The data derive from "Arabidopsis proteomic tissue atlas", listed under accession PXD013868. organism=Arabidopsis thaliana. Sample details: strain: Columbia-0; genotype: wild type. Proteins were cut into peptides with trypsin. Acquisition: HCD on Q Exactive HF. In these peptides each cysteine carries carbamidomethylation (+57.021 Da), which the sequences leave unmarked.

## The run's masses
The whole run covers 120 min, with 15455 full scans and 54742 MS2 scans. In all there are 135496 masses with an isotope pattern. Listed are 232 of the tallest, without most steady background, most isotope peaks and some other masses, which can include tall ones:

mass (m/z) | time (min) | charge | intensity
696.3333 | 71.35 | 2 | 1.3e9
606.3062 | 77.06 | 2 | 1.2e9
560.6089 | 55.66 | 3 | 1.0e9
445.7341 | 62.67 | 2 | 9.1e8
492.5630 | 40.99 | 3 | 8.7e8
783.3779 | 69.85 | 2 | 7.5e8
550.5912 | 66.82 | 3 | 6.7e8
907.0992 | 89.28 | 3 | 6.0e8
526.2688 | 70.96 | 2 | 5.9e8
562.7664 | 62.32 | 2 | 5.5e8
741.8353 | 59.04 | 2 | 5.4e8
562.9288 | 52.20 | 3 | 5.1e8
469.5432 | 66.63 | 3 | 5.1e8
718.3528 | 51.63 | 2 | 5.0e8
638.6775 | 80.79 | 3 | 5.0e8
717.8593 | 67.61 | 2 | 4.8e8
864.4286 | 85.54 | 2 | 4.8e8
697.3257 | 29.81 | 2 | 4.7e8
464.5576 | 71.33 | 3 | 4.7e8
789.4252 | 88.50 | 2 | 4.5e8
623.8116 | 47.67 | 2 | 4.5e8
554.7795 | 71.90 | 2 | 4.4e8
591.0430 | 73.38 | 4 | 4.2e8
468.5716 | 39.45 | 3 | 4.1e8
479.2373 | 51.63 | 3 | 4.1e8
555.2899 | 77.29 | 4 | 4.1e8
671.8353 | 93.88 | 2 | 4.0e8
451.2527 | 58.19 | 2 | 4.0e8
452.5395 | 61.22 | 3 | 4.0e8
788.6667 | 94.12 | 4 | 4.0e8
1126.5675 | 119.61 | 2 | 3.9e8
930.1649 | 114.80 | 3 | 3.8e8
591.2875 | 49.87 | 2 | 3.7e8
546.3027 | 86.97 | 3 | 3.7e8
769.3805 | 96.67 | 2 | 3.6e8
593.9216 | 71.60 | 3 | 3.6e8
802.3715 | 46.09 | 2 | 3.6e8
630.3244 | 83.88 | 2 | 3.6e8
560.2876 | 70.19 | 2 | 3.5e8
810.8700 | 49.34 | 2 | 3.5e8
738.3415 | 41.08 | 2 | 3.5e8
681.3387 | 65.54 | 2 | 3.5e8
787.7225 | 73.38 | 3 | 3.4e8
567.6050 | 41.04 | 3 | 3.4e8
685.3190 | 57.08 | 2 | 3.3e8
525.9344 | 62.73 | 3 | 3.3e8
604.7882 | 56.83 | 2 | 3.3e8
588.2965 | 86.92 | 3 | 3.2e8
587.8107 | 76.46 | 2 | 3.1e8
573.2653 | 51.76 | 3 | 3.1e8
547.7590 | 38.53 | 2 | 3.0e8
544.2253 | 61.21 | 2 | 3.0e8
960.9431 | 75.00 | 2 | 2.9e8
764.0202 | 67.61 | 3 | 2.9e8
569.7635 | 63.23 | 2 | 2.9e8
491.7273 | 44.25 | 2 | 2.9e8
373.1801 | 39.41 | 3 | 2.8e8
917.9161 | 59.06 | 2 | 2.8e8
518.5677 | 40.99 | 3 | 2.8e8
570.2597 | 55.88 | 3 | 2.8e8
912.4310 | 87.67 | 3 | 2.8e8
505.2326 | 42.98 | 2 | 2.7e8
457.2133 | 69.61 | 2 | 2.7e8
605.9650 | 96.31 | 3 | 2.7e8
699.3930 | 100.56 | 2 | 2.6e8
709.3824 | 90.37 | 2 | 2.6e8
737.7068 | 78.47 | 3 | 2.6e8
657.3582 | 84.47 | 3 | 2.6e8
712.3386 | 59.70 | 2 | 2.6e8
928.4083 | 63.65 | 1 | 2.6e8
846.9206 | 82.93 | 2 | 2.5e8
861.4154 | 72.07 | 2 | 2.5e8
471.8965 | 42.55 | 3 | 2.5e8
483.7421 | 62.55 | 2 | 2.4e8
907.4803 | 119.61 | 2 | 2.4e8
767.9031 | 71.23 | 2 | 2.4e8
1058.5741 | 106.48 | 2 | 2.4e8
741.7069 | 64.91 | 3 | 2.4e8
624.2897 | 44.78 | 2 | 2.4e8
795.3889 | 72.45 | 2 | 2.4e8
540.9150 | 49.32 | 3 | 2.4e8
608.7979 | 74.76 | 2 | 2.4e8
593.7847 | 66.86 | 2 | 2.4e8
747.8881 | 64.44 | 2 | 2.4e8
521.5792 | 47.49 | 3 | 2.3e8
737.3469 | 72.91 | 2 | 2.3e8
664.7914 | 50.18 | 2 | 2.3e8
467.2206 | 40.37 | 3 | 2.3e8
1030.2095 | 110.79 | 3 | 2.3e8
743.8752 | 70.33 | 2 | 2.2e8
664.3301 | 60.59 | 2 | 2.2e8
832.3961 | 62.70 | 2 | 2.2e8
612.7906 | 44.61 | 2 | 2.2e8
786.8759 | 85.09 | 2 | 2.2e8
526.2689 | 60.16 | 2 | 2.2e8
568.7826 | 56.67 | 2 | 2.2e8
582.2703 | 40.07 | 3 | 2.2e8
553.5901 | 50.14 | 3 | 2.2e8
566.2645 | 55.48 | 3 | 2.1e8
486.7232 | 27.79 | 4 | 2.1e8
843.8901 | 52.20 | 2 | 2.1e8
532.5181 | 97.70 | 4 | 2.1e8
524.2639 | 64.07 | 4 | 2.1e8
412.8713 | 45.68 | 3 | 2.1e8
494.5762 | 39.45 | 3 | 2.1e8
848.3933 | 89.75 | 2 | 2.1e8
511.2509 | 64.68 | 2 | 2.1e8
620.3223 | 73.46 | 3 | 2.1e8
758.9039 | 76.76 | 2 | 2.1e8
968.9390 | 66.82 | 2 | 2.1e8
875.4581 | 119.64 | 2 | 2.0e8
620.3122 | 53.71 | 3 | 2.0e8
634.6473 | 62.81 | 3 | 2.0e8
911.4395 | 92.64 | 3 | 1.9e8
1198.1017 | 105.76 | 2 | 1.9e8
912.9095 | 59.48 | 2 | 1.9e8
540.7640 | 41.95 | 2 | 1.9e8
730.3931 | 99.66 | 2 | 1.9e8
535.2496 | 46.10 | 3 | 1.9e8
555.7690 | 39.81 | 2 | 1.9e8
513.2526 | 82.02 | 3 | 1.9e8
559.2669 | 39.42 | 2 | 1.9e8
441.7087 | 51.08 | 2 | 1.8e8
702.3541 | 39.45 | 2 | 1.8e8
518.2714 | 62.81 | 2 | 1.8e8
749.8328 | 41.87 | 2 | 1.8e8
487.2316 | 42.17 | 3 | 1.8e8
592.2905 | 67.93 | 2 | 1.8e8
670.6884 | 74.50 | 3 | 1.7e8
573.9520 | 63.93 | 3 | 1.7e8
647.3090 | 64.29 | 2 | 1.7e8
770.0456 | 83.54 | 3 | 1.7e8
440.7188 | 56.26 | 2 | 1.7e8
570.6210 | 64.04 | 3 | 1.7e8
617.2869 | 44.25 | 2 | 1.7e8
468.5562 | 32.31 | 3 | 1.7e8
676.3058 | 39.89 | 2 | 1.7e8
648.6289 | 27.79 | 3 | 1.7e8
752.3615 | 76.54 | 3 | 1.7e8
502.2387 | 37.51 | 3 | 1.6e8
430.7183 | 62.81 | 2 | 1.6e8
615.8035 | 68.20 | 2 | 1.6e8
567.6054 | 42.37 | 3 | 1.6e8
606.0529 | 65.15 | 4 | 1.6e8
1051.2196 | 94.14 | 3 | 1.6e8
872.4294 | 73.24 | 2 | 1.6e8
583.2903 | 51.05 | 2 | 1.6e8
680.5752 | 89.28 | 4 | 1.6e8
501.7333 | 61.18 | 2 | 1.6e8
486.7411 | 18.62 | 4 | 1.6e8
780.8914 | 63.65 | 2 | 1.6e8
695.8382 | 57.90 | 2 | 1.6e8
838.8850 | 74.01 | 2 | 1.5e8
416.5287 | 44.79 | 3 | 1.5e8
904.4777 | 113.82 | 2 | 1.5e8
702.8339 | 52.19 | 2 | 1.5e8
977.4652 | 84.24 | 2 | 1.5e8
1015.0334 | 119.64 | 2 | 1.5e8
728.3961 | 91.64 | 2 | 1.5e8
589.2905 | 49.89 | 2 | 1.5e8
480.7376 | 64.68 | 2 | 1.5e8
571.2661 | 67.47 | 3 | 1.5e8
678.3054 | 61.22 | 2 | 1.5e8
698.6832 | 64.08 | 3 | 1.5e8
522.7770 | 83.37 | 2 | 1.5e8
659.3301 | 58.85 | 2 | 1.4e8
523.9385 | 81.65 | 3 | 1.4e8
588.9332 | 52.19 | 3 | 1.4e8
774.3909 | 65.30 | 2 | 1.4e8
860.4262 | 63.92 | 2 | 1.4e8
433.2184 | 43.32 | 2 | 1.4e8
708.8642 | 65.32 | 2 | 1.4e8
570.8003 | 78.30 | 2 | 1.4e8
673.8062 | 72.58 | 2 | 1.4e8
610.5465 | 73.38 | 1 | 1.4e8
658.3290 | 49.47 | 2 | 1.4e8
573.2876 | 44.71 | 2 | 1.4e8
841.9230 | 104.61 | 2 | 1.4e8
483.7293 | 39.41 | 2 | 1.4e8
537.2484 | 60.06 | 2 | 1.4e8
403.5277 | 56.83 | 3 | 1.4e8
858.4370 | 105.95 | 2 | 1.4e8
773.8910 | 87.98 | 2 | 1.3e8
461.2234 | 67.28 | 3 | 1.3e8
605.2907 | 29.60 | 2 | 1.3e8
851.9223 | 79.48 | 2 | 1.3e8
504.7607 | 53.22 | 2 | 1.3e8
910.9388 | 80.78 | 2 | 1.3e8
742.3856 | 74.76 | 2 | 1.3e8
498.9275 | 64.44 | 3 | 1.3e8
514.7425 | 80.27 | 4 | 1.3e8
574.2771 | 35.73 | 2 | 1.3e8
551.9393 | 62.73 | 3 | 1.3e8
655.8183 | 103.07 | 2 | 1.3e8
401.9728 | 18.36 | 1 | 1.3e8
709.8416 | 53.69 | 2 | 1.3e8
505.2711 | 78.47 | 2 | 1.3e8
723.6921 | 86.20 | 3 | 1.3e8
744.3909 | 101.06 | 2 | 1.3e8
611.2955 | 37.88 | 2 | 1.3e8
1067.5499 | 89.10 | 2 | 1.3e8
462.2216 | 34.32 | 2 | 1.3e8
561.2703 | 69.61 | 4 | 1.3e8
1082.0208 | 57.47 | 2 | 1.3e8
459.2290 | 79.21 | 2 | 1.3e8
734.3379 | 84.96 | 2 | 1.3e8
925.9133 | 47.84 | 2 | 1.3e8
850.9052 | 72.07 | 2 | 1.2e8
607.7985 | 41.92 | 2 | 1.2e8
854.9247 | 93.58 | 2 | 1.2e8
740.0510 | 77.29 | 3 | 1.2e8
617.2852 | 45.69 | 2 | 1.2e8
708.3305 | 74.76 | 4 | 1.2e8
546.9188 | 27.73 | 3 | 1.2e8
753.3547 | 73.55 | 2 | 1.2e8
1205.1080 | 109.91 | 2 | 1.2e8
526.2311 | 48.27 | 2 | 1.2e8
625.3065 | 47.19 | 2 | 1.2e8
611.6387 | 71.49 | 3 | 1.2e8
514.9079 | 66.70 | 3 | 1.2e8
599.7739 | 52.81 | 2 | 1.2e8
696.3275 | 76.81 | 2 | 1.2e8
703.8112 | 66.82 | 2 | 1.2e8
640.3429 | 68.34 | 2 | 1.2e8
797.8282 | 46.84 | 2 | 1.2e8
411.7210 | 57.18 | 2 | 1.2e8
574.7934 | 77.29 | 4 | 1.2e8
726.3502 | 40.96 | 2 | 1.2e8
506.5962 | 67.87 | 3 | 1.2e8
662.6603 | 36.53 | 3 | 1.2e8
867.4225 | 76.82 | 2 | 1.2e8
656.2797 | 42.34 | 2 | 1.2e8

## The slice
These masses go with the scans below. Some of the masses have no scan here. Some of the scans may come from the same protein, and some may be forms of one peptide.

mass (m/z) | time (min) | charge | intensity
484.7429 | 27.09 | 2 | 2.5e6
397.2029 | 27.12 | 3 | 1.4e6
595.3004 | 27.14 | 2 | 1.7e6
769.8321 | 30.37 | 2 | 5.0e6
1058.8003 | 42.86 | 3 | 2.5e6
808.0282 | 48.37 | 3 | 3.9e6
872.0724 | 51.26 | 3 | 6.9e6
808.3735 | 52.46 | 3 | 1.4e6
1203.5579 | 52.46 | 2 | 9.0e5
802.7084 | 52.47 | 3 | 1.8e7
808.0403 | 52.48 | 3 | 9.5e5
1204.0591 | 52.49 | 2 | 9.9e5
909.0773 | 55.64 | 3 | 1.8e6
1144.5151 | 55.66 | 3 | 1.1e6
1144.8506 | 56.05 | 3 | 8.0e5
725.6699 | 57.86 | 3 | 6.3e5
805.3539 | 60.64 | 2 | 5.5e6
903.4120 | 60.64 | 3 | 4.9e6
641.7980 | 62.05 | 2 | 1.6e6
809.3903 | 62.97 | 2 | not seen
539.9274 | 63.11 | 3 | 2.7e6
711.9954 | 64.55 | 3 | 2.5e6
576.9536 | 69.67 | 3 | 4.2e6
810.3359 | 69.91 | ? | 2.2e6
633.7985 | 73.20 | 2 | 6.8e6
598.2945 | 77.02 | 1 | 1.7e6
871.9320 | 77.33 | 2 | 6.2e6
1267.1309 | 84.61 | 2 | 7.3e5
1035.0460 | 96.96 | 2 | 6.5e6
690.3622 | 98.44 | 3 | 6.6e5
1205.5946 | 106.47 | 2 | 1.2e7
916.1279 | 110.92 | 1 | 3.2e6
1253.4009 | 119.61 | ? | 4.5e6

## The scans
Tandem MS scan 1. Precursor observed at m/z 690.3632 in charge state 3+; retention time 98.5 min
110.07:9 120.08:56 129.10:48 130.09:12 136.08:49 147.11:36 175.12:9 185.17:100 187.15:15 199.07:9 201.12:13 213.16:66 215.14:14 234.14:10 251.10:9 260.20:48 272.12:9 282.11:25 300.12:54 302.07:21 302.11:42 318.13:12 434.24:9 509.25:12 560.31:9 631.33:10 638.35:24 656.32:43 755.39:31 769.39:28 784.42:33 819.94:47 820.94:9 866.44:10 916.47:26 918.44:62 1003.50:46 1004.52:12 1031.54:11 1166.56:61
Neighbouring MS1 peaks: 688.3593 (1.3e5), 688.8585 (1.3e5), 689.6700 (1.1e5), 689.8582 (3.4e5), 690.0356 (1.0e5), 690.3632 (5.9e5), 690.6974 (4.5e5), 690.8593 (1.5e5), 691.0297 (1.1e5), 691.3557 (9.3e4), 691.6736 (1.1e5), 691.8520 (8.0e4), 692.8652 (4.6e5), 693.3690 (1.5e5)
Interpreted peaks:
110.07 → immonium H
129.10 → y1-H2O+
130.09 → y1-NH3+
147.11 → y1+
199.07 → b2-H2O+
260.20 → y2+
300.12 → b3-H2O+
318.13 → b3+
560.31 → y6+
784.42 → y15++
819.94 → y16++
Match: DTTLASVEELHTLVGGADIK
Posterior probability: 90%
Protein: Brefeldin A-inhibited guanine nucleotide-exchange protein 5 (BIG5, F4IXW2)
Probably mixed in: VLYSFMTGFVSK/2 at m/z 689.86, with b2+ 213.16, y2+ 234.14, y6+ 638.35, y7+ 769.39, y8+ 916.47, y9+ 1003.50, y10+ 1166.56

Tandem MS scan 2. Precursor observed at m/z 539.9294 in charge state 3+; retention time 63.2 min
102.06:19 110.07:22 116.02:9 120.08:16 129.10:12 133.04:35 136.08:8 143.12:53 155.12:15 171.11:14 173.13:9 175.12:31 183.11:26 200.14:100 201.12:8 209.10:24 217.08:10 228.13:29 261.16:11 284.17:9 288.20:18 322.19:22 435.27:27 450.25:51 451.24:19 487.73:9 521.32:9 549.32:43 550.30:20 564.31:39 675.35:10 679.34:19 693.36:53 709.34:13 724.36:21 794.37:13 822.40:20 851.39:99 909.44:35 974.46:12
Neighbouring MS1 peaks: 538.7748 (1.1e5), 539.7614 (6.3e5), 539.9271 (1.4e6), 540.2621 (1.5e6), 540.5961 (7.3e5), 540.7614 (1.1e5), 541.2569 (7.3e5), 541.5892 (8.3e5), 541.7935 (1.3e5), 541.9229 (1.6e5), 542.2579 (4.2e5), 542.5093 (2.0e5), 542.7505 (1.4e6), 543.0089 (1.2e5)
Interpreted peaks:
102.06 → immonium E
110.07 → immonium H
120.08 → immonium F
133.04 → immonium C(cam)
175.12 → y1+
200.14 → internal QV-CO
209.10 → b2+
217.08 → internal SE
228.13 → internal QV
261.16 → internal FL
288.20 → y2+
322.19 → b3+
435.27 → y3+
450.25 → b4+
549.32 → b5+
564.31 → y4+
675.35 → y5-H2O+
693.36 → y5+
709.34 → b6+
822.40 → y6+
909.44 → y7+
Match: AHIQVCSEEEFLR
Posterior probability: 99%
Protein: AT-rich interactive domain-containing protein 4 (ARID4, Q6NQ79)

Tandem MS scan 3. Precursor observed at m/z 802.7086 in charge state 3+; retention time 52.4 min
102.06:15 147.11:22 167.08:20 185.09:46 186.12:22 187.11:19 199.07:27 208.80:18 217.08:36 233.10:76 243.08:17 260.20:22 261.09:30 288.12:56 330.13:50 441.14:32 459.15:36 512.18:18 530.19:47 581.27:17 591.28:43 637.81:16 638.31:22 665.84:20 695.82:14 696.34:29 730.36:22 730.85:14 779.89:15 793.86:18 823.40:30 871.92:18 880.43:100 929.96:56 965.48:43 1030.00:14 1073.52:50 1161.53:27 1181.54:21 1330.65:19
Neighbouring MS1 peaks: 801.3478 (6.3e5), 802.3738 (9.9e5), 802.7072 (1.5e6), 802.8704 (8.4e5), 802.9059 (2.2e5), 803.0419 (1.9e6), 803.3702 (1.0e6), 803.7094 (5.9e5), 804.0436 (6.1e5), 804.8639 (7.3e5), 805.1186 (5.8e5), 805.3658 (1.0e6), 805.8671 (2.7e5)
Interpreted peaks:
102.06 → a1+
147.11 → y1+
187.11 → internal SV
199.07 → internal SE-H2O
217.08 → internal SE
233.10 → a2+
243.08 → b2-H2O+
260.20 → y2+
261.09 → b2+
288.12 → internal SEA
459.15 → b4-H2O+
530.19 → b5-H2O+
665.84 → y13++
730.36 → y14++
779.89 → y15++
823.40 → y16++
871.92 → y17-NH3++
880.43 → y17++
929.96 → y18++
965.48 → y19++
1030.00 → y20++
1073.52 → y21++
1330.65 → y13+
Match: EMSEAVNSVEGGGAVNKNEDEIK
Posterior probability: 99%
Protein: Nuclear pore complex protein NUP50B (NUP50B, Q9LW88)

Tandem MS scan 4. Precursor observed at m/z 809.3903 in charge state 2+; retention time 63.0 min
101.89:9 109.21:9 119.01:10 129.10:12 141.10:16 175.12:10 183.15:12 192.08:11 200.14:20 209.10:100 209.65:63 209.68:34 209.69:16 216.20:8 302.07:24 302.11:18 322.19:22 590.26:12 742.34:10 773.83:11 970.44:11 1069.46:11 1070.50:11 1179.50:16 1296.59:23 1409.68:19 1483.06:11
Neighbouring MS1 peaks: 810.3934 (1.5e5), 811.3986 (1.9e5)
The same neutral mass as scan 2, at another charge and at about the same time. Recurring here: scan 2's b2+, b3+ and y1+.
Interpreted peaks:
175.12 → y1+
209.10 → b2+
322.19 → b3+
1069.46 → y8+
1296.59 → y10+
1409.68 → y11+
Match: AHIQVCSEEEFLR
Posterior probability: 90%
Protein: AT-rich interactive domain-containing protein 4 (ARID4, Q6NQ79)

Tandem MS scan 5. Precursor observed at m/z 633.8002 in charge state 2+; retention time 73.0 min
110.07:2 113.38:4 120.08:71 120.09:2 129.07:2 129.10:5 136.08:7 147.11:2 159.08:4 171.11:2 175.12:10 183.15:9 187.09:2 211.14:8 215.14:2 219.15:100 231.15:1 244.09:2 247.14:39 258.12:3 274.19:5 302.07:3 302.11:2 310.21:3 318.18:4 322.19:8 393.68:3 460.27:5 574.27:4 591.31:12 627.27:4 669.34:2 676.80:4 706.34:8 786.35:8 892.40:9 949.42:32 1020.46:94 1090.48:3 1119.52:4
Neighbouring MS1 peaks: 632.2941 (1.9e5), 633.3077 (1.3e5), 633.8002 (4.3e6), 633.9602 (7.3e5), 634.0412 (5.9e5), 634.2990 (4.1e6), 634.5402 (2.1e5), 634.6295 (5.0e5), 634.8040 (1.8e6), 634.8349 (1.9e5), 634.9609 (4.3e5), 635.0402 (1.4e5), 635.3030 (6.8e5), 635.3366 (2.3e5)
Interpreted peaks:
120.08 → immonium F
129.07 → internal AG
171.11 → internal VA
175.12 → y1+
219.15 → a2+
244.09 → internal GGE
247.14 → b2+
274.19 → y2+
318.18 → b3+
460.27 → y3+
591.31 → y4+
706.34 → y5+
892.40 → y7+
949.42 → y8+
1020.46 → y9+
1119.52 → y10+
Match: FVAGGEDMWVR
Posterior probability: 99%
Protein: Serine-threonine kinase receptor-associated protein (At1g52730, Q9SSS7)

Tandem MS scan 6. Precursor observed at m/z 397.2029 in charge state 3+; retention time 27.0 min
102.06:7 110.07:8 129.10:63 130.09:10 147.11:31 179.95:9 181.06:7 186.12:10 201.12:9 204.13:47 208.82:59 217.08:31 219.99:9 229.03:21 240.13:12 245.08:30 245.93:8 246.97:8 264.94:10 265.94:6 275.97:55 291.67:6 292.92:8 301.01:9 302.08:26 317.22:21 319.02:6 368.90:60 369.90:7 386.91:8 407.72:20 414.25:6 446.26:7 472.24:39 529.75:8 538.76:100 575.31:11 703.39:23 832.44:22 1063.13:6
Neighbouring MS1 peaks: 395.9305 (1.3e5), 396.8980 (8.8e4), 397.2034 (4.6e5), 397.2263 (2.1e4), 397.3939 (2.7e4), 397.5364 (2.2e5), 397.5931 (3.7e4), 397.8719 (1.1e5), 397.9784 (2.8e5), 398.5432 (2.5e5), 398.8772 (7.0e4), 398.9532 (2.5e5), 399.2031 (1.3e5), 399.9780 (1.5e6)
Interpreted peaks:
102.06 → immonium E
129.10 → y1-H2O+
130.09 → y1-NH3+
147.11 → y1+
186.12 → y2-H2O+
201.12 → a2+
204.13 → y2+
217.08 → internal DE-CO
245.08 → internal DE
317.22 → y3+
407.72 → y7-H2O++
446.26 → y4+
472.24 → y8-H2O++
529.75 → y9-H2O++
538.76 → y9++
575.31 → y5+
703.39 → y6+
832.44 → y7+
Match: IDEEKEELGK
Posterior probability: 99%
Protein: Probable disease resistance protein RDL6 (RDL6, P0DI18) (or a close relative)

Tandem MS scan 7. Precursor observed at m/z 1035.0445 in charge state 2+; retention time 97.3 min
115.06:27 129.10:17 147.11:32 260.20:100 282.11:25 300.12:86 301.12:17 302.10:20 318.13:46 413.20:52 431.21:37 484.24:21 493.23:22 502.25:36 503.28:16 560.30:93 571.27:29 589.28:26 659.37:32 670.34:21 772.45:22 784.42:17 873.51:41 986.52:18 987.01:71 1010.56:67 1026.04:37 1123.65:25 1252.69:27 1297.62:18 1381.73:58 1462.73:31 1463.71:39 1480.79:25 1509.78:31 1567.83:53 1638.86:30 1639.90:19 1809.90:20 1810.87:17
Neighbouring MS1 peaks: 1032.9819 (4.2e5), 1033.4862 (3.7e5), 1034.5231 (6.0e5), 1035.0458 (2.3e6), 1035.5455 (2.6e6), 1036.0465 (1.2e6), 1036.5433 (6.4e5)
The same neutral mass as scan 1, at another charge. The peaks in common include that scan's b3+, y1+, y2+, y6+ and y15++.
Interpreted peaks:
129.10 → y1-H2O+
147.11 → y1+
260.20 → y2+
300.12 → b3-H2O+
318.13 → b3+
413.20 → b4-H2O+
431.21 → b4+
484.24 → b5-H2O+
502.25 → b5+
503.28 → y5+
560.30 → y6+
571.27 → b6-H2O+
589.28 → b6+
659.37 → y7+
670.34 → b7-H2O+
772.45 → y8+
784.42 → y15++
873.51 → y9+
1010.56 → y10+
1026.04 → p-H2O++
1123.65 → y11+
1252.69 → y12+
1297.62 → b12+
1381.73 → y13+
1480.79 → y14+
1509.78 → b14+
1567.83 → y15+
1638.86 → y16+
1809.90 → b18+
Match: DTTLASVEELHTLVGGADIK
Posterior probability: 99%
Protein: Brefeldin A-inhibited guanine nucleotide-exchange protein 5 (BIG5, F4IXW2)

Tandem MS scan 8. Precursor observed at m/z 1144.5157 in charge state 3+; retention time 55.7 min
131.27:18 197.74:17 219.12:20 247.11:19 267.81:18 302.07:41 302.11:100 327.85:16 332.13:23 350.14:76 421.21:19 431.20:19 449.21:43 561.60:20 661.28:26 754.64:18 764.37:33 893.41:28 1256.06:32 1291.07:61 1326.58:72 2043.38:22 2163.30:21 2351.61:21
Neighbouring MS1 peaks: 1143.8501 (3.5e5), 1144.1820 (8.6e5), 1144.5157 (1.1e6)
Interpreted peaks:
219.12 → internal M[Oxidation]V-CO
247.11 → internal M[Oxidation]V
332.13 → b3-H2O+
350.14 → b3+
421.21 → a4+
431.20 → b4-H2O+
449.21 → b4+
661.28 → b6-H2O+
764.37 → y7+
893.41 → y8+
1291.07 → y24++
1326.58 → y25++
Match: TTM[Oxidation]VTEVAAGEETVKDDNNNSNTVEGSDCVVK with an M+2 precursor
Posterior probability: 60%
Protein: Nuclear pore complex protein NUP50B (NUP50B, Q9LW88), if the peptide is right

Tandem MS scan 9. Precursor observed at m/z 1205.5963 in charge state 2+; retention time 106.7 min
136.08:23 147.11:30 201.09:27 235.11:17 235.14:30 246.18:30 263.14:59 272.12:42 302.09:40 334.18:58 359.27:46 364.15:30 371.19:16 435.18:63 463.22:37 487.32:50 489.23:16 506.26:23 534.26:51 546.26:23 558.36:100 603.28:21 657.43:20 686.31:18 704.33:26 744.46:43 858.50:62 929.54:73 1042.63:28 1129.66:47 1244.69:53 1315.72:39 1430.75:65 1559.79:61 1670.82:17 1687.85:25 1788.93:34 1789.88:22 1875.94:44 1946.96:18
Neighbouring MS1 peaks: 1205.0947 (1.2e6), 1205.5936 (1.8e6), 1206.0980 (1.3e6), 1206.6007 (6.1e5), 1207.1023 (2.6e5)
Interpreted peaks:
136.08 → immonium Y
147.11 → y1+
201.09 → internal AE
235.11 → internal YA
235.14 → a2+
246.18 → y2+
263.14 → b2+
272.12 → internal AEA
334.18 → b3+
359.27 → y3+
364.15 → internal YAE
463.22 → b4+
487.32 → y4+
506.26 → a5+
534.26 → b5+
558.36 → y5+
603.28 → b6-H2O+
657.43 → y6+
704.33 → b7-H2O+
744.46 → y7+
858.50 → y8+
929.54 → y9+
1042.63 → y10+
1129.66 → y11+
1244.69 → y12+
1315.72 → y13+
1430.75 → y14+
1559.79 → y15+
1670.82 → y16-NH3+
1687.85 → y16+
1875.94 → y18+
1946.96 → y19+
Match: VYAEASTQEDADSLANSVAQLVK with an M+1 precursor
Posterior probability: 99%
Protein: Phosphoacetylglucosamine mutase (DRT101, P57750)

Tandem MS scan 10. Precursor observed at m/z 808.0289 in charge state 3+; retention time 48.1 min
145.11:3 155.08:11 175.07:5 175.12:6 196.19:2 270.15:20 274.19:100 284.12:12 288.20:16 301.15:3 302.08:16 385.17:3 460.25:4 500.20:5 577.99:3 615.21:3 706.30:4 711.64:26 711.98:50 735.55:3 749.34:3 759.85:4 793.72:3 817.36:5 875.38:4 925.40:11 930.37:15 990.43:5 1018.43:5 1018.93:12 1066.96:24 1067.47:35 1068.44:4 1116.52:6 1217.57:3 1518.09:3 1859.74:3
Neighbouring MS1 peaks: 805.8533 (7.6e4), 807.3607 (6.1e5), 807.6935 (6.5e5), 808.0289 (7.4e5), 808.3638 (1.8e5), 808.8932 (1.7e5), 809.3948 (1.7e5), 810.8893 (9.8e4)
Interpreted peaks:
155.08 → internal PG
175.07 → b2+
175.12 → y1+
270.15 → b3-H2O+
274.19 → y2+
284.12 → internal PGE
385.17 → internal PGET
460.25 → y4+
500.20 → internal PGETD
711.64 → y19+++
711.98 → y19+++ iso1
749.34 → y20+++
759.85 → y13++
817.36 → y14++
925.40 → y16++
1018.43 → y18++
1018.93 → y18++ iso1
1066.96 → y19++
1067.47 → y19++ iso1
Match: SSLPGETDDNVCETRPSDADVR with an M+2 precursor
Posterior probability: 90%
Protein: Nucleoporin (At4g31570, F4JSP7)

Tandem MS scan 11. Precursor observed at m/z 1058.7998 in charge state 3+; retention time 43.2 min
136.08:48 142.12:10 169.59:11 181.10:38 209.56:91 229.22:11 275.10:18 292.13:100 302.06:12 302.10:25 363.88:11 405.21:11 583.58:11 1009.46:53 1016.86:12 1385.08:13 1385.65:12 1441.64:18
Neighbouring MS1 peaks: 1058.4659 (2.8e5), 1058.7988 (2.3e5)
Interpreted peaks:
136.08 → immonium Y
275.10 → b2-NH3+
292.13 → b2+
302.10 → internal DDA
405.21 → b3+
1009.46 → b10+
1385.65 → y14-H2O+
Match: YQLGASSNSTDDAEDNTSTNNAPKDDVSAGK with an M+2 precursor
Posterior probability: 20%
Alternatives: YQLGASSN[Deamidated]STDDAEDNTSTNNAPKDDVSAGK with an M+1 precursor (confidence 10%); YQLGASSNSTDDAEDN[Deamidated]TSTNNAPKDDVSAGK with an M+1 precursor (confidence 10%); YQLGASSNSTDDAEDNTSTNN[Deamidated]APKDDVSAGK with an M+1 precursor (confidence 10%)
Deamidation and a 13C precursor both add about 1 Da.
Protein: Dolichyl-diphosphooligosaccharide--protein glycosyltransferase subunit STT3A (STT3A, Q93ZY3), if the peptide is right

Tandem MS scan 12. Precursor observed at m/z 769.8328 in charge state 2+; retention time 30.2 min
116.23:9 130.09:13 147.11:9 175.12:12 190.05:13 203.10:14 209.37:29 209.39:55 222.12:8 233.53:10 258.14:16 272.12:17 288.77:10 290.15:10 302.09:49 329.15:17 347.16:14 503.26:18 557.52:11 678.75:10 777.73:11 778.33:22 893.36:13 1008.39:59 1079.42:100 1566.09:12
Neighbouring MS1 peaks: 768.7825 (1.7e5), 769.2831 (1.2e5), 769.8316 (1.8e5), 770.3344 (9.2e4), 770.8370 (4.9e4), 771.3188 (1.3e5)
Interpreted peaks:
175.12 → y1+
203.10 → b2+
258.14 → internal SGL
272.12 → b3-H2O+
290.15 → y2+
329.15 → b4-H2O+
347.16 → b4+
778.33 → y7+
893.36 → y8+
1008.39 → y9+
1079.42 → y10+
Match: TTSGLADDASNSEDR
Posterior probability: 99%
Protein: Brefeldin A-inhibited guanine nucleotide-exchange protein 5 (BIG5, F4IXW2)

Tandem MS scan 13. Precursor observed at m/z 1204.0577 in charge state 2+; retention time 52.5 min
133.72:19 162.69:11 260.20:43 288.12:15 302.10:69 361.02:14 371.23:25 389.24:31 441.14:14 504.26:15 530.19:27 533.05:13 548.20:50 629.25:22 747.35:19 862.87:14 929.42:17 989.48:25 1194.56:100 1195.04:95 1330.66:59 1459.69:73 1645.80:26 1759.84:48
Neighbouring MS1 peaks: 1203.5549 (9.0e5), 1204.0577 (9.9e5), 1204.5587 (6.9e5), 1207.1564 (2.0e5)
Interpreted peaks:
260.20 → y2+
288.12 → internal SEA
371.23 → y3-H2O+
389.24 → y3+
504.26 → y4+
530.19 → b5-H2O+
548.20 → b5+
629.25 → b6-H2O+
747.35 → y6+
929.42 → b9-H2O+
989.48 → y8+
1194.56 → p-H2O++
1195.04 → p-NH3++
1330.66 → y13+
1459.69 → y14+
1645.80 → y16+
1759.84 → y17+
Match: EMSEAVNSVEGGGAVNKNEDEIK with an M+1 precursor
Posterior probability: 90%
Protein: Nuclear pore complex protein NUP50B (NUP50B, Q9LW88)

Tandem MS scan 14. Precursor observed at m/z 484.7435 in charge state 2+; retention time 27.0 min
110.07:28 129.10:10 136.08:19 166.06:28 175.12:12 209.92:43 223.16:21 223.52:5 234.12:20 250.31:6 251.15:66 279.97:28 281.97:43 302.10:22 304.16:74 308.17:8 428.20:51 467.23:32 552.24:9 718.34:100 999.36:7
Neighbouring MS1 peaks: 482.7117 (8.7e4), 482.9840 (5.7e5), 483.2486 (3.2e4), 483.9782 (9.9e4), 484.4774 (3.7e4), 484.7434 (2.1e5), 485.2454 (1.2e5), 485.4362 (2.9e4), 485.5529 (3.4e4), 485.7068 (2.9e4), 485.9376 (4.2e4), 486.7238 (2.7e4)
Interpreted peaks:
110.07 → immonium H
175.12 → y1+
223.16 → a2+
251.15 → b2+
304.16 → y2+
308.17 → b3+
428.20 → y7++
718.34 → y6+
Match: LHGIEDER
Posterior probability: 99%
Protein: Tubulin-folding cofactor E (TFCE, Q8GRL7)

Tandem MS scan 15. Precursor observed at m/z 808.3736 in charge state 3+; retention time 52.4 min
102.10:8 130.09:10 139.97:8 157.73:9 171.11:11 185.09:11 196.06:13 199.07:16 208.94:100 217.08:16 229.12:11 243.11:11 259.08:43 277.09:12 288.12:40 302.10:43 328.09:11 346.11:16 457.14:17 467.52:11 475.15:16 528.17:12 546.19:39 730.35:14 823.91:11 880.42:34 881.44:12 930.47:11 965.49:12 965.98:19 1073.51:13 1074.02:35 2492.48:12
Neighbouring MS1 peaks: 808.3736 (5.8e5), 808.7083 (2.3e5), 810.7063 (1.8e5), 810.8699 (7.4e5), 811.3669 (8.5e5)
Interpreted peaks:
130.09 → y1-NH3+
243.11 → internal GGGA
259.08 → b2-H2O+
277.09 → b2+
288.12 → internal SEA
346.11 → b3-H2O+
475.15 → b4-H2O+
546.19 → b5-H2O+
730.35 → y14++
880.42 → y17++
965.49 → y19++
1073.51 → y21++
1074.02 → y21++ iso1
Match: EM[Oxidation]SEAVNSVEGGGAVNKNEDEIK with an M+1 precursor
Posterior probability: 60%
Protein: Nuclear pore complex protein NUP50B (NUP50B, Q9LW88), if the peptide is right

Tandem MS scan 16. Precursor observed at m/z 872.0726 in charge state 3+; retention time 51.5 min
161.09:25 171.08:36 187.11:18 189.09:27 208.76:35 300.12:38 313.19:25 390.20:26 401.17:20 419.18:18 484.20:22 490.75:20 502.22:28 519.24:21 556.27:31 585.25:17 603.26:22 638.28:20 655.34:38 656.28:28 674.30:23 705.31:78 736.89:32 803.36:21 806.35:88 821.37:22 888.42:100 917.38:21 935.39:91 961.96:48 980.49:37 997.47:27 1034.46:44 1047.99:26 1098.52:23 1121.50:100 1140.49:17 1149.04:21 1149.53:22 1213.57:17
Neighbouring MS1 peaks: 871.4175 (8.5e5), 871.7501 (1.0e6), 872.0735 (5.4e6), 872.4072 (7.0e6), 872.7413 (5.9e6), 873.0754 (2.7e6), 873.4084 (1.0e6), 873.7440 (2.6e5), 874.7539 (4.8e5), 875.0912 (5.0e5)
Interpreted peaks:
161.09 → a2+
171.08 → b2-H2O+
187.11 → internal VS
189.09 → b2+
300.12 → b3-H2O+
313.19 → internal PSK
390.20 → y3+
401.17 → b4-H2O+
419.18 → b4+
502.22 → b5-H2O+
519.24 → y4+
556.27 → internal PSKQD
603.26 → b6-H2O+
655.34 → internal PSKQDV
674.30 → b7-H2O+
705.31 → y6+
806.35 → y7+
821.37 → b8-H2O+
888.42 → y16++
917.38 → y8-H2O+
935.39 → y8+
961.96 → y17++
997.47 → y18++
1034.46 → y9+
1047.99 → y19++
1098.52 → y20++
1121.50 → y10+
1149.04 → y21++
1213.57 → y22++
Match: STETTTAFPSKQDVSVETGEENEK
Posterior probability: 99%
Protein: Nuclear pore complex protein NUP50B (NUP50B, Q9LW88)

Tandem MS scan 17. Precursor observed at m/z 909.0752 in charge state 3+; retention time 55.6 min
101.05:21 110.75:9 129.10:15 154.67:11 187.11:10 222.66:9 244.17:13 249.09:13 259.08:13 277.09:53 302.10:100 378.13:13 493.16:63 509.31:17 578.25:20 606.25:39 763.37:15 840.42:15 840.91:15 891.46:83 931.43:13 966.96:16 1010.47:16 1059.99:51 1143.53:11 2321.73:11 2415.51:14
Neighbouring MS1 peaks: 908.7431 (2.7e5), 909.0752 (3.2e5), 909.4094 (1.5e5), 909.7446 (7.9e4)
Interpreted peaks:
129.10 → y1-H2O+
244.17 → y2+
249.09 → a2+
259.08 → b2-H2O+
277.09 → b2+
378.13 → b3+
493.16 → b4+
578.25 → a5+
606.25 → b5+
931.43 → y18++
966.96 → y19++
1010.47 → y20++
1059.99 → y21++
1143.53 → y11+
Match: M[Oxidation]ETDIVSASSTVSQEEHVSGDTSSPK with an M+1 precursor
Posterior probability: 90%
Protein: Brefeldin A-inhibited guanine nucleotide-exchange protein 5 (BIG5, F4IXW2)

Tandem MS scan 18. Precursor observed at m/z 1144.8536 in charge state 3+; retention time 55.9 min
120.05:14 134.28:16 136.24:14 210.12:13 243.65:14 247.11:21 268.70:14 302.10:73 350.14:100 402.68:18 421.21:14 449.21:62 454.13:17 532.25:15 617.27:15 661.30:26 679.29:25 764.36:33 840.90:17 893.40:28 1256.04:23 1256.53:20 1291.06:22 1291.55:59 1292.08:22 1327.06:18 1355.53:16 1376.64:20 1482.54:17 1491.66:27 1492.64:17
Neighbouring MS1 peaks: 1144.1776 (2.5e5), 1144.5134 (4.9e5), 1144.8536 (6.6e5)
Interpreted peaks:
247.11 → internal M[Oxidation]V
350.14 → b3+
421.21 → a4+
449.21 → b4+
532.25 → b5-H2O+
679.29 → b6+
764.36 → y7+
893.40 → y8+
1256.04 → y23++
1291.55 → y24++
1327.06 → y25++
1376.64 → y26++
1491.66 → y28++
Match: TTM[Oxidation]VTEVAAGEETVKDDN[Deamidated]NNSNTVEGSDCVVK with an M+2 precursor
Posterior probability: 20%
Alternatives: TTM[Oxidation]VTEVAAGEETVKDDNN[Deamidated]NSNTVEGSDCVVK with an M+2 precursor (confidence 20%); TTM[Oxidation]VTEVAAGEETVKDDNNNSN[Deamidated]TVEGSDCVVK with an M+2 precursor (confidence 20%); TTM[Oxidation]VTEVAAGEETVKDDNNN[Deamidated]SNTVEGSDCVVK with an M+2 precursor (confidence 20%)
Protein: Nuclear pore complex protein NUP50B (NUP50B, Q9LW88), if the peptide is right

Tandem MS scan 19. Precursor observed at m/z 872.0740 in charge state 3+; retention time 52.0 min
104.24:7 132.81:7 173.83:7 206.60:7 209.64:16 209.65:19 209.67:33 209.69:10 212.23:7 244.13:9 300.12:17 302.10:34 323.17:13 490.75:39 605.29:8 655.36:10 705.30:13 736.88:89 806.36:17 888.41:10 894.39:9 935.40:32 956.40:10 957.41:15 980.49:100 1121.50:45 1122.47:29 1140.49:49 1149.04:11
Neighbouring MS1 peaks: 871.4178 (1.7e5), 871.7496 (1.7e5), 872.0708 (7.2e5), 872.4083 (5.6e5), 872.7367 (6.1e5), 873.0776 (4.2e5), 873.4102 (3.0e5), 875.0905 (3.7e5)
Same precursor as scan 16. The peaks in common include scan 16's y6+, y7+, y8+, y10+, y16++ and y21++.
Interpreted peaks:
300.12 → b3-H2O+
705.30 → y6+
806.36 → y7+
888.41 → y16++
935.40 → y8+
1121.50 → y10+
1149.04 → y21++
Match: STETTTAFPSKQDVSVETGEENEK
Posterior probability: 90%
Protein: Nuclear pore complex protein NUP50B (NUP50B, Q9LW88)

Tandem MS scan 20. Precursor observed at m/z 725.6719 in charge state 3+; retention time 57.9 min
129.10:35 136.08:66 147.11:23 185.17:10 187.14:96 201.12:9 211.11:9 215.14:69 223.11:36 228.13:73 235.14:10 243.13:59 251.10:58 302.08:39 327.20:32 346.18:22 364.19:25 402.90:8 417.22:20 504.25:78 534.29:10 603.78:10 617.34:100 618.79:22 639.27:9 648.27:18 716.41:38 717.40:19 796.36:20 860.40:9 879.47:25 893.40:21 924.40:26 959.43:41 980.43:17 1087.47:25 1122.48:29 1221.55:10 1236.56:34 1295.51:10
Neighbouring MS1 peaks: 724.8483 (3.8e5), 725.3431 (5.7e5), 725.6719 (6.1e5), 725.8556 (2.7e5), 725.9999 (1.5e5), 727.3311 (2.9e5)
Interpreted peaks:
136.08 → immonium Y
187.14 → a2+
201.12 → internal IS
215.14 → b2+
346.18 → y3+
417.22 → y4+
504.25 → y5+
617.34 → y6+
648.27 → b11++
716.41 → y7+
879.47 → y8+
980.43 → y17++
Match: TISTKDEEDEM[Oxidation]YVLSAGNR with an M+1 precursor
Posterior probability: 90%
Protein: Tubulin-folding cofactor E (TFCE, Q8GRL7)

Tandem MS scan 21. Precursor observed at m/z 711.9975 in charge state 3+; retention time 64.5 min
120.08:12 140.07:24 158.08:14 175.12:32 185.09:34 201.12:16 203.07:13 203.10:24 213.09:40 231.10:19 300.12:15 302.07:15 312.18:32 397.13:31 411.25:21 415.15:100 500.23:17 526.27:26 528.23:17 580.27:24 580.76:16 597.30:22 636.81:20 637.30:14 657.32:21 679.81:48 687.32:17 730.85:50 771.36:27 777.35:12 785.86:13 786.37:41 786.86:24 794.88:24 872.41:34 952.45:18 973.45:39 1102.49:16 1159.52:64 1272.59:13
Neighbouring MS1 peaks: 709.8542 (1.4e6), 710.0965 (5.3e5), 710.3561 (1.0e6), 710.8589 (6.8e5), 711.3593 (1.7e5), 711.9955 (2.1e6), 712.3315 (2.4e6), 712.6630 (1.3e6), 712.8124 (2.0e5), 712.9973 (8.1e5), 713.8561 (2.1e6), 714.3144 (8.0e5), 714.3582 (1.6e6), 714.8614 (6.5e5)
Interpreted peaks:
175.12 → y1+
203.07 → internal SD
203.10 → a2+
213.09 → b2-H2O+
231.10 → b2+
300.12 → b3-H2O+
312.18 → y2+
411.25 → y3+
415.15 → b4-H2O+
526.27 → y4+
528.23 → b5-H2O+
580.27 → y10++
636.81 → y11++
657.32 → y5+
687.32 → y12++
730.85 → y13++
771.36 → y6+
786.37 → y14-NH3++
794.88 → y14++
872.41 → y7+
952.45 → y17++
973.45 → y8+
1102.49 → y9+
1159.52 → y10+
1272.59 → y11+
Match: ETSDLQSTLGETTNMDVHR
Posterior probability: 99%
Protein: Brefeldin A-inhibited guanine nucleotide-exchange protein 5 (BIG5, F4IXW2)

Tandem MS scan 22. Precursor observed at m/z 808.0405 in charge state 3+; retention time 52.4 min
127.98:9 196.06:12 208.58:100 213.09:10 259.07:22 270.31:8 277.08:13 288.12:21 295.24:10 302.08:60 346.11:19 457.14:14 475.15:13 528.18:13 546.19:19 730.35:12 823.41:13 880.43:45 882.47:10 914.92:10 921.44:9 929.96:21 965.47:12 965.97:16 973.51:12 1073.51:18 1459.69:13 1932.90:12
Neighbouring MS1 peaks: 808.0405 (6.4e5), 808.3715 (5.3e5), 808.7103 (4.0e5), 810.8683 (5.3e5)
Relative to scan 3, the neutral mass is about 16.00 Da heavier. Recurring here: scan 3's y14++, y16++, y17++, y18++, y19++ and y21++. Moved by the same mass: scan 3's b2+ to 277.08.
Interpreted peaks:
213.09 → b2-CH4SO+
259.07 → b2-H2O+
277.08 → b2+
288.12 → internal SEA
346.11 → b3-H2O+
475.15 → b4-H2O+
546.19 → b5-H2O+
730.35 → y14++
823.41 → y16++
880.43 → y17++
921.44 → y18-NH3++
929.96 → y18++
965.47 → y19++
965.97 → y19++ iso1
1073.51 → y21++
1459.69 → y14+
Match: EM[Oxidation]SEAVNSVEGGGAVNKNEDEIK
Posterior probability: 90%
Protein: Nuclear pore complex protein NUP50B (NUP50B, Q9LW88)

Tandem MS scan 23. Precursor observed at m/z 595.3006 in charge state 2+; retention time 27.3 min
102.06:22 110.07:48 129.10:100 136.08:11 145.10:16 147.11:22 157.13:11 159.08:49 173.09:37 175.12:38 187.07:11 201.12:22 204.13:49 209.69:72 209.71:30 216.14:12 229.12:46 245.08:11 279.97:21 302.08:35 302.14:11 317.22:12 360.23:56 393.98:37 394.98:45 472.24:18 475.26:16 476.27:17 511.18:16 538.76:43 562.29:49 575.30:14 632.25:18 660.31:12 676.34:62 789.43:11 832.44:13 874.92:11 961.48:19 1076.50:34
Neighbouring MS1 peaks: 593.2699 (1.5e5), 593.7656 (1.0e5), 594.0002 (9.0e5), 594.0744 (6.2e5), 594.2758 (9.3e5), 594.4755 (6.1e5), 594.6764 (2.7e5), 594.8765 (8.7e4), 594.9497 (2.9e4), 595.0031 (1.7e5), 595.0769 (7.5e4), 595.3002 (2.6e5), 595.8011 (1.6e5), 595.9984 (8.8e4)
The same neutral mass as scan 6, in a different charge state and at about the same time. The peaks in common include that scan's y1+, y2+, y3+, y5+, y7+ and y9++.
Interpreted peaks:
102.06 → immonium E
129.10 → y1-H2O+
147.11 → y1+
201.12 → a2+
204.13 → y2+
229.12 → b2+
317.22 → y3+
472.24 → y8-H2O++
538.76 → y9++
575.30 → y5+
832.44 → y7+
961.48 → y8+
1076.50 → y9+
Match: IDEEKEELGK
Posterior probability: 99%
Protein: Probable disease resistance protein RDL6 (RDL6, P0DI18) (or a close relative)

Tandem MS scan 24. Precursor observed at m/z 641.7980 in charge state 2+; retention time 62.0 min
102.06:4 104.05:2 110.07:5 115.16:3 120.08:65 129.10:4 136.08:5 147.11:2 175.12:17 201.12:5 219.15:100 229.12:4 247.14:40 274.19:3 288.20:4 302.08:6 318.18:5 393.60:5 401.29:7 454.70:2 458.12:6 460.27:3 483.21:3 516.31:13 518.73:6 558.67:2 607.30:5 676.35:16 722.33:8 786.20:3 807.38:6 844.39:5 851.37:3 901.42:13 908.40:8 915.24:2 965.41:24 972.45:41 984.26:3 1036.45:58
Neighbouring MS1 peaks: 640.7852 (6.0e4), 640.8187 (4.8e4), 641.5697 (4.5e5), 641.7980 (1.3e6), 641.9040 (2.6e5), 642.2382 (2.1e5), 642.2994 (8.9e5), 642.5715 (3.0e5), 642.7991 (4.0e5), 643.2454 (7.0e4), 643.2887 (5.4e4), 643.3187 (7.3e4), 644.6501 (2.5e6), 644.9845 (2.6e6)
Against scan 5, the neutral mass is about 16.00 Da heavier. Recurring here: scan 5's b2+, b3+, y1+, y2+ and y3+. Moved by the same mass: that scan's y4+ to 607.30, y5+ to 722.33, y7+ to 908.40, y8+ to 965.41, y9+ to 1036.45.
Interpreted peaks:
102.06 → immonium E
104.05 → immonium M
120.08 → immonium F
175.12 → y1+
219.15 → a2+
247.14 → b2+
274.19 → y2+
318.18 → b3+
454.70 → y7++
460.27 → y3+
483.21 → y8++
518.73 → y9++
607.30 → y4+
722.33 → y5+
844.39 → y7-CH4SO+
851.37 → y6+
901.42 → y8-CH4SO+
908.40 → y7+
965.41 → y8+
972.45 → y9-CH4SO+
1036.45 → y9+
Match: FVAGGEDM[Oxidation]WVR
Posterior probability: 99%
Protein: Serine-threonine kinase receptor-associated protein (At1g52730, Q9SSS7)

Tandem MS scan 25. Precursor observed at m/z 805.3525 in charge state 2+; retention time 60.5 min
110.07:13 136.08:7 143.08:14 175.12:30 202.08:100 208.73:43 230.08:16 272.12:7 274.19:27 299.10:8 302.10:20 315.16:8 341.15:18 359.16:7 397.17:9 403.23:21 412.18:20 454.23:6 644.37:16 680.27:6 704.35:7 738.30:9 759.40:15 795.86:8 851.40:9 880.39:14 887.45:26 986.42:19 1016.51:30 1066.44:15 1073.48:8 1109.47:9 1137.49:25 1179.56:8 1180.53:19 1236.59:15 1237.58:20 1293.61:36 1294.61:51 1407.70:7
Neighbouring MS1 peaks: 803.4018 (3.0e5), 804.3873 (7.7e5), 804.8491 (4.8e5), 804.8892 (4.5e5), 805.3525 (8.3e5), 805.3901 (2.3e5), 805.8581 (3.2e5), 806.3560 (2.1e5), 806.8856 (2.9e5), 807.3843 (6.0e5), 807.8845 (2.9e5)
Interpreted peaks:
202.08 → a2+
230.08 → b2+
299.10 → b3-H2O+
412.18 → b4-H2O+
738.30 → y6+
851.40 → y7+
1109.47 → y9+
1180.53 → y10+
1293.61 → y11+
1294.61 → y11+ iso1
Match: NDSLAEELSECQSK
Posterior probability: 90%
Protein: Nucleoporin (At4g31570, F4JSP7)
Probably mixed in: SNLGGYEQDQLEVR/2 at m/z 804.39, with y1+ 175.12, y2+ 274.19, y3+ 403.23, y5+ 644.37, y6+ 759.40, y8+ 1016.51, y9+ 1179.56, y10+ 1236.59

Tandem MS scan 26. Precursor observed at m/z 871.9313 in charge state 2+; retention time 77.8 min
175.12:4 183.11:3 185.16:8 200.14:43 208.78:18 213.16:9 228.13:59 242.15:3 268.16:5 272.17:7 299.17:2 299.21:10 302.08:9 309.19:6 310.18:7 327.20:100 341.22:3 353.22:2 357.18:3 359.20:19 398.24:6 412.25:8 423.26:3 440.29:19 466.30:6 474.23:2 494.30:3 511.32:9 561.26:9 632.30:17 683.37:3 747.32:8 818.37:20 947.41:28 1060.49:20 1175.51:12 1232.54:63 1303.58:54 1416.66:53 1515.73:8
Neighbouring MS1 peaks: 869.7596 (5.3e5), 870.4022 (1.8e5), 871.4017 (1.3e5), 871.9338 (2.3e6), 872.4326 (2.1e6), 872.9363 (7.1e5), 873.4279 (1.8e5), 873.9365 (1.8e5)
Interpreted peaks:
175.12 → y1+
185.16 → internal LV-CO
200.14 → a2+
213.16 → internal LV
228.13 → b2+
242.15 → internal LAG
272.17 → y2+
299.21 → a3+
309.19 → b3-H2O+
310.18 → b3-NH3+
327.20 → b3+
341.22 → internal VLAG
357.18 → internal LAGD
359.20 → y3+
423.26 → b4-NH3+
440.29 → b4+
474.23 → y4+
494.30 → b5-NH3+
511.32 → b5+
561.26 → y5+
632.30 → y6+
683.37 → b7+
747.32 → y7+
818.37 → y8+
947.41 → y9+
1060.49 → y10+
1175.51 → y11+
1232.54 → y12+
1303.58 → y13+
1416.66 → y14+
1515.73 → y15+
Match: NLVLAGDIEADASDSPR
Posterior probability: 99%
Protein: Brefeldin A-inhibited guanine nucleotide-exchange protein 5 (BIG5, F4IXW2)

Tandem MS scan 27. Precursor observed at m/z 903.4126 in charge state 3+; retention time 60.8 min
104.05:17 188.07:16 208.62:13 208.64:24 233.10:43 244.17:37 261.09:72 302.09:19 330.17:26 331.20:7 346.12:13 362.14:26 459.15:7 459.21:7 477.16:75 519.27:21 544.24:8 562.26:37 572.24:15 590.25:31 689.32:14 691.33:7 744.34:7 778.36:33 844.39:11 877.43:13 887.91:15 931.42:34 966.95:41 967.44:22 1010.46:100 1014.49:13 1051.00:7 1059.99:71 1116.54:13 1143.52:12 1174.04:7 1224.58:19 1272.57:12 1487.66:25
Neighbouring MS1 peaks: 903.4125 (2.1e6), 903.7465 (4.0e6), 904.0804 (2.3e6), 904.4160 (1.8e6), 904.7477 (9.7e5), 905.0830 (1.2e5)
Interpreted peaks:
104.05 → immonium M
233.10 → a2+
244.17 → y2+
261.09 → b2+
330.17 → internal TDI
331.20 → y3+
346.12 → internal ETD
362.14 → b3+
459.15 → b4-H2O+
477.16 → b4+
519.27 → y5+
562.26 → a5+
572.24 → b5-H2O+
590.25 → b5+
689.32 → b6+
691.33 → y7+
744.34 → y14++
778.36 → y8+
844.39 → y16++
877.43 → y9+
887.91 → y17++
931.42 → y18++
966.95 → y19++
1010.46 → y20++
1014.49 → y10+
1051.00 → y21-H2O++
1059.99 → y21++
1116.54 → y22++
1143.52 → y11+
1174.04 → y23++
1224.58 → y24++
1272.57 → y12+
1487.66 → y14+
Match: METDIVSASSTVSQEEHVSGDTSSPK
Posterior probability: 99%
Protein: Brefeldin A-inhibited guanine nucleotide-exchange protein 5 (BIG5, F4IXW2)

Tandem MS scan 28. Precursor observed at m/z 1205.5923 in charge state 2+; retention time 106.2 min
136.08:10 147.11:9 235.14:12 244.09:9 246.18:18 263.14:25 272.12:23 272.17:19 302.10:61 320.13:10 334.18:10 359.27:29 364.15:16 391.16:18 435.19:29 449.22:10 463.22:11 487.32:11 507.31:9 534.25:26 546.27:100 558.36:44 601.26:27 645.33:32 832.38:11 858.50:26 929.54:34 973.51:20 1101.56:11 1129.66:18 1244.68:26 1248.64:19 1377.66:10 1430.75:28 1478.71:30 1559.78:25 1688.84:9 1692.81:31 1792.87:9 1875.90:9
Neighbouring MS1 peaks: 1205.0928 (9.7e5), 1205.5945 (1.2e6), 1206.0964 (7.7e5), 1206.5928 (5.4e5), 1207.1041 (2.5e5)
Interpreted peaks:
136.08 → immonium Y
147.11 → y1+
235.14 → a2+
246.18 → y2+
263.14 → b2+
272.12 → internal AEA
302.10 → internal DAD
334.18 → b3+
359.27 → y3+
364.15 → internal YAE
435.19 → internal YAEA
463.22 → b4+
487.32 → y4+
534.25 → b5+
558.36 → y5+
832.38 → b8-H2O+
858.50 → y8+
929.54 → y9+
1129.66 → y11+
1244.68 → y12+
1430.75 → y14+
1559.78 → y15+
Match: VYAEASTQEDADSLANSVAQLVK with an M+1 precursor
Posterior probability: 99%
Protein: Phosphoacetylglucosamine mutase (DRT101, P57750)

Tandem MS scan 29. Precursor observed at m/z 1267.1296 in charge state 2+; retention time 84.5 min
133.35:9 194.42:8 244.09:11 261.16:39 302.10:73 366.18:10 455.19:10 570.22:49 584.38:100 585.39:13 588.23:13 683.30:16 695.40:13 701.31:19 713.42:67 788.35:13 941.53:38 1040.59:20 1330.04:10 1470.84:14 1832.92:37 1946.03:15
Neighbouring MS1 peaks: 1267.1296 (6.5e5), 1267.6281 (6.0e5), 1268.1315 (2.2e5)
Interpreted peaks:
244.09 → internal QD
261.16 → y2+
455.19 → b4-H2O+
570.22 → b5-H2O+
584.38 → y5+
588.23 → b5+
683.30 → b6-H2O+
695.40 → y6-H2O+
701.31 → b6+
713.42 → y6+
788.35 → b7+
941.53 → y8+
1040.59 → y9+
1832.92 → y17+
1946.03 → y18+
Match: ESQQDISTSSTSEIVEVEPLINK
Posterior probability: 90%
Protein: Nucleoporin (At4g31570, F4JSP7)

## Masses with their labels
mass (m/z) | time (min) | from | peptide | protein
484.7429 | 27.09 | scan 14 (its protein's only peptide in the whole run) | LHGIEDER | TFCE (rests on one peptide)
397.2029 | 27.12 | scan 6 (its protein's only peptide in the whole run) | IDEEKEELGK | RDL6 (or a close relative) (rests on one peptide)
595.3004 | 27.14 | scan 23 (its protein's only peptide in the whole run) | IDEEKEELGK | RDL6 (or a close relative) (rests on one peptide)
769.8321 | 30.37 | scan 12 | TTSGLADDASNSEDR | BIG5
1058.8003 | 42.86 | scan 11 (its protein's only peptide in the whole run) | YQLGASSNSTDDAEDNTSTNNAPKDDVSAGK with an M+2 precursor (only a guess) | STT3A, if the peptide is right (rests on one peptide)
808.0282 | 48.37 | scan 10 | SSLPGETDDNVCETRPSDADVR with an M+2 precursor | Nucleoporin (F4JSP7)
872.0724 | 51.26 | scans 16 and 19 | STETTTAFPSKQDVSVETGEENEK | NUP50B
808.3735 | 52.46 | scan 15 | EM[Oxidation]SEAVNSVEGGGAVNKNEDEIK with an M+1 precursor (uncertain) | NUP50B, if the peptide is right
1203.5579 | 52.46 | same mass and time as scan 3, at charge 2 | EMSEAVNSVEGGGAVNKNEDEIK | NUP50B
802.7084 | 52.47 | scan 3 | EMSEAVNSVEGGGAVNKNEDEIK | NUP50B
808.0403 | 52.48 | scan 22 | EM[Oxidation]SEAVNSVEGGGAVNKNEDEIK | NUP50B
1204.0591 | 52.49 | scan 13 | EMSEAVNSVEGGGAVNKNEDEIK with an M+1 precursor | NUP50B
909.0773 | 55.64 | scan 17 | M[Oxidation]ETDIVSASSTVSQEEHVSGDTSSPK with an M+1 precursor | BIG5
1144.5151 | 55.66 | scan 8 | TTM[Oxidation]VTEVAAGEETVKDDNNNSNTVEGSDCVVK with an M+2 precursor (uncertain) | NUP50B, if the peptide is right
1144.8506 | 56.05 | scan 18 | TTM[Oxidation]VTEVAAGEETVKDDN[Deamidated]NNSNTVEGSDCVVK with an M+2 precursor (only a guess) | NUP50B, if the peptide is right
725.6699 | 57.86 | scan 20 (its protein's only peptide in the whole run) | TISTKDEEDEM[Oxidation]YVLSAGNR with an M+1 precursor | TFCE (rests on one peptide)
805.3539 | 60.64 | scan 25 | NDSLAEELSECQSK | Nucleoporin (F4JSP7)
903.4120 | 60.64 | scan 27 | METDIVSASSTVSQEEHVSGDTSSPK | BIG5
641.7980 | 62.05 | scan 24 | FVAGGEDM[Oxidation]WVR | Serine-threonine kinase receptor-associated protein (Q9SSS7)
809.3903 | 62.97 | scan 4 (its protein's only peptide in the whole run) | AHIQVCSEEEFLR | ARID4 (rests on one peptide)
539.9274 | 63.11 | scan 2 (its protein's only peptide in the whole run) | AHIQVCSEEEFLR | ARID4 (rests on one peptide)
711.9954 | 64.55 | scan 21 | ETSDLQSTLGETTNMDVHR | BIG5
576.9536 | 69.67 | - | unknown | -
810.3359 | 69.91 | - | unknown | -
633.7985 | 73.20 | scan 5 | FVAGGEDMWVR | Serine-threonine kinase receptor-associated protein (Q9SSS7)
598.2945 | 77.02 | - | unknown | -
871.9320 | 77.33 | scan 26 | NLVLAGDIEADASDSPR | BIG5
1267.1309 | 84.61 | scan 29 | ESQQDISTSSTSEIVEVEPLINK | Nucleoporin (F4JSP7)
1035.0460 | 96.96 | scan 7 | DTTLASVEELHTLVGGADIK | BIG5
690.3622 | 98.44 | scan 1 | DTTLASVEELHTLVGGADIK | BIG5
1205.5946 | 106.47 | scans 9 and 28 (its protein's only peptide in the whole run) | VYAEASTQEDADSLANSVAQLVK with an M+1 precursor | DRT101 (rests on one peptide)
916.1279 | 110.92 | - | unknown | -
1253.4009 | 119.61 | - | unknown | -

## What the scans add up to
- Scans 1, 7, 12, 17, 21, 26 and 27: 5 peptides of Brefeldin A-inhibited guanine nucleotide-exchange protein 5 (BIG5, F4IXW2). These scans cover residues 235-260, 285-304, 1404-1420, 1624-1638 and 1657-1675 of its 1739 residues.
- Scans 3, 13, 16, 19 and 22: 2 peptides of Nuclear pore complex protein NUP50B (NUP50B, Q9LW88). These scans cover residues 155-177 and 309-332 of its 465 residues. Scans 8, 15 and 18 may belong here too.
- Scans 10, 25 and 29: 3 peptides of Nucleoporin (At4g31570, F4JSP7). These scans cover residues 483-496, 1741-1762 and 2598-2620 of its 2730 residues.
- Scans 14 and 20: 2 peptides of Tubulin-folding cofactor E (TFCE, Q8GRL7). These scans cover residues 96-114 and 424-431 of its 531 residues.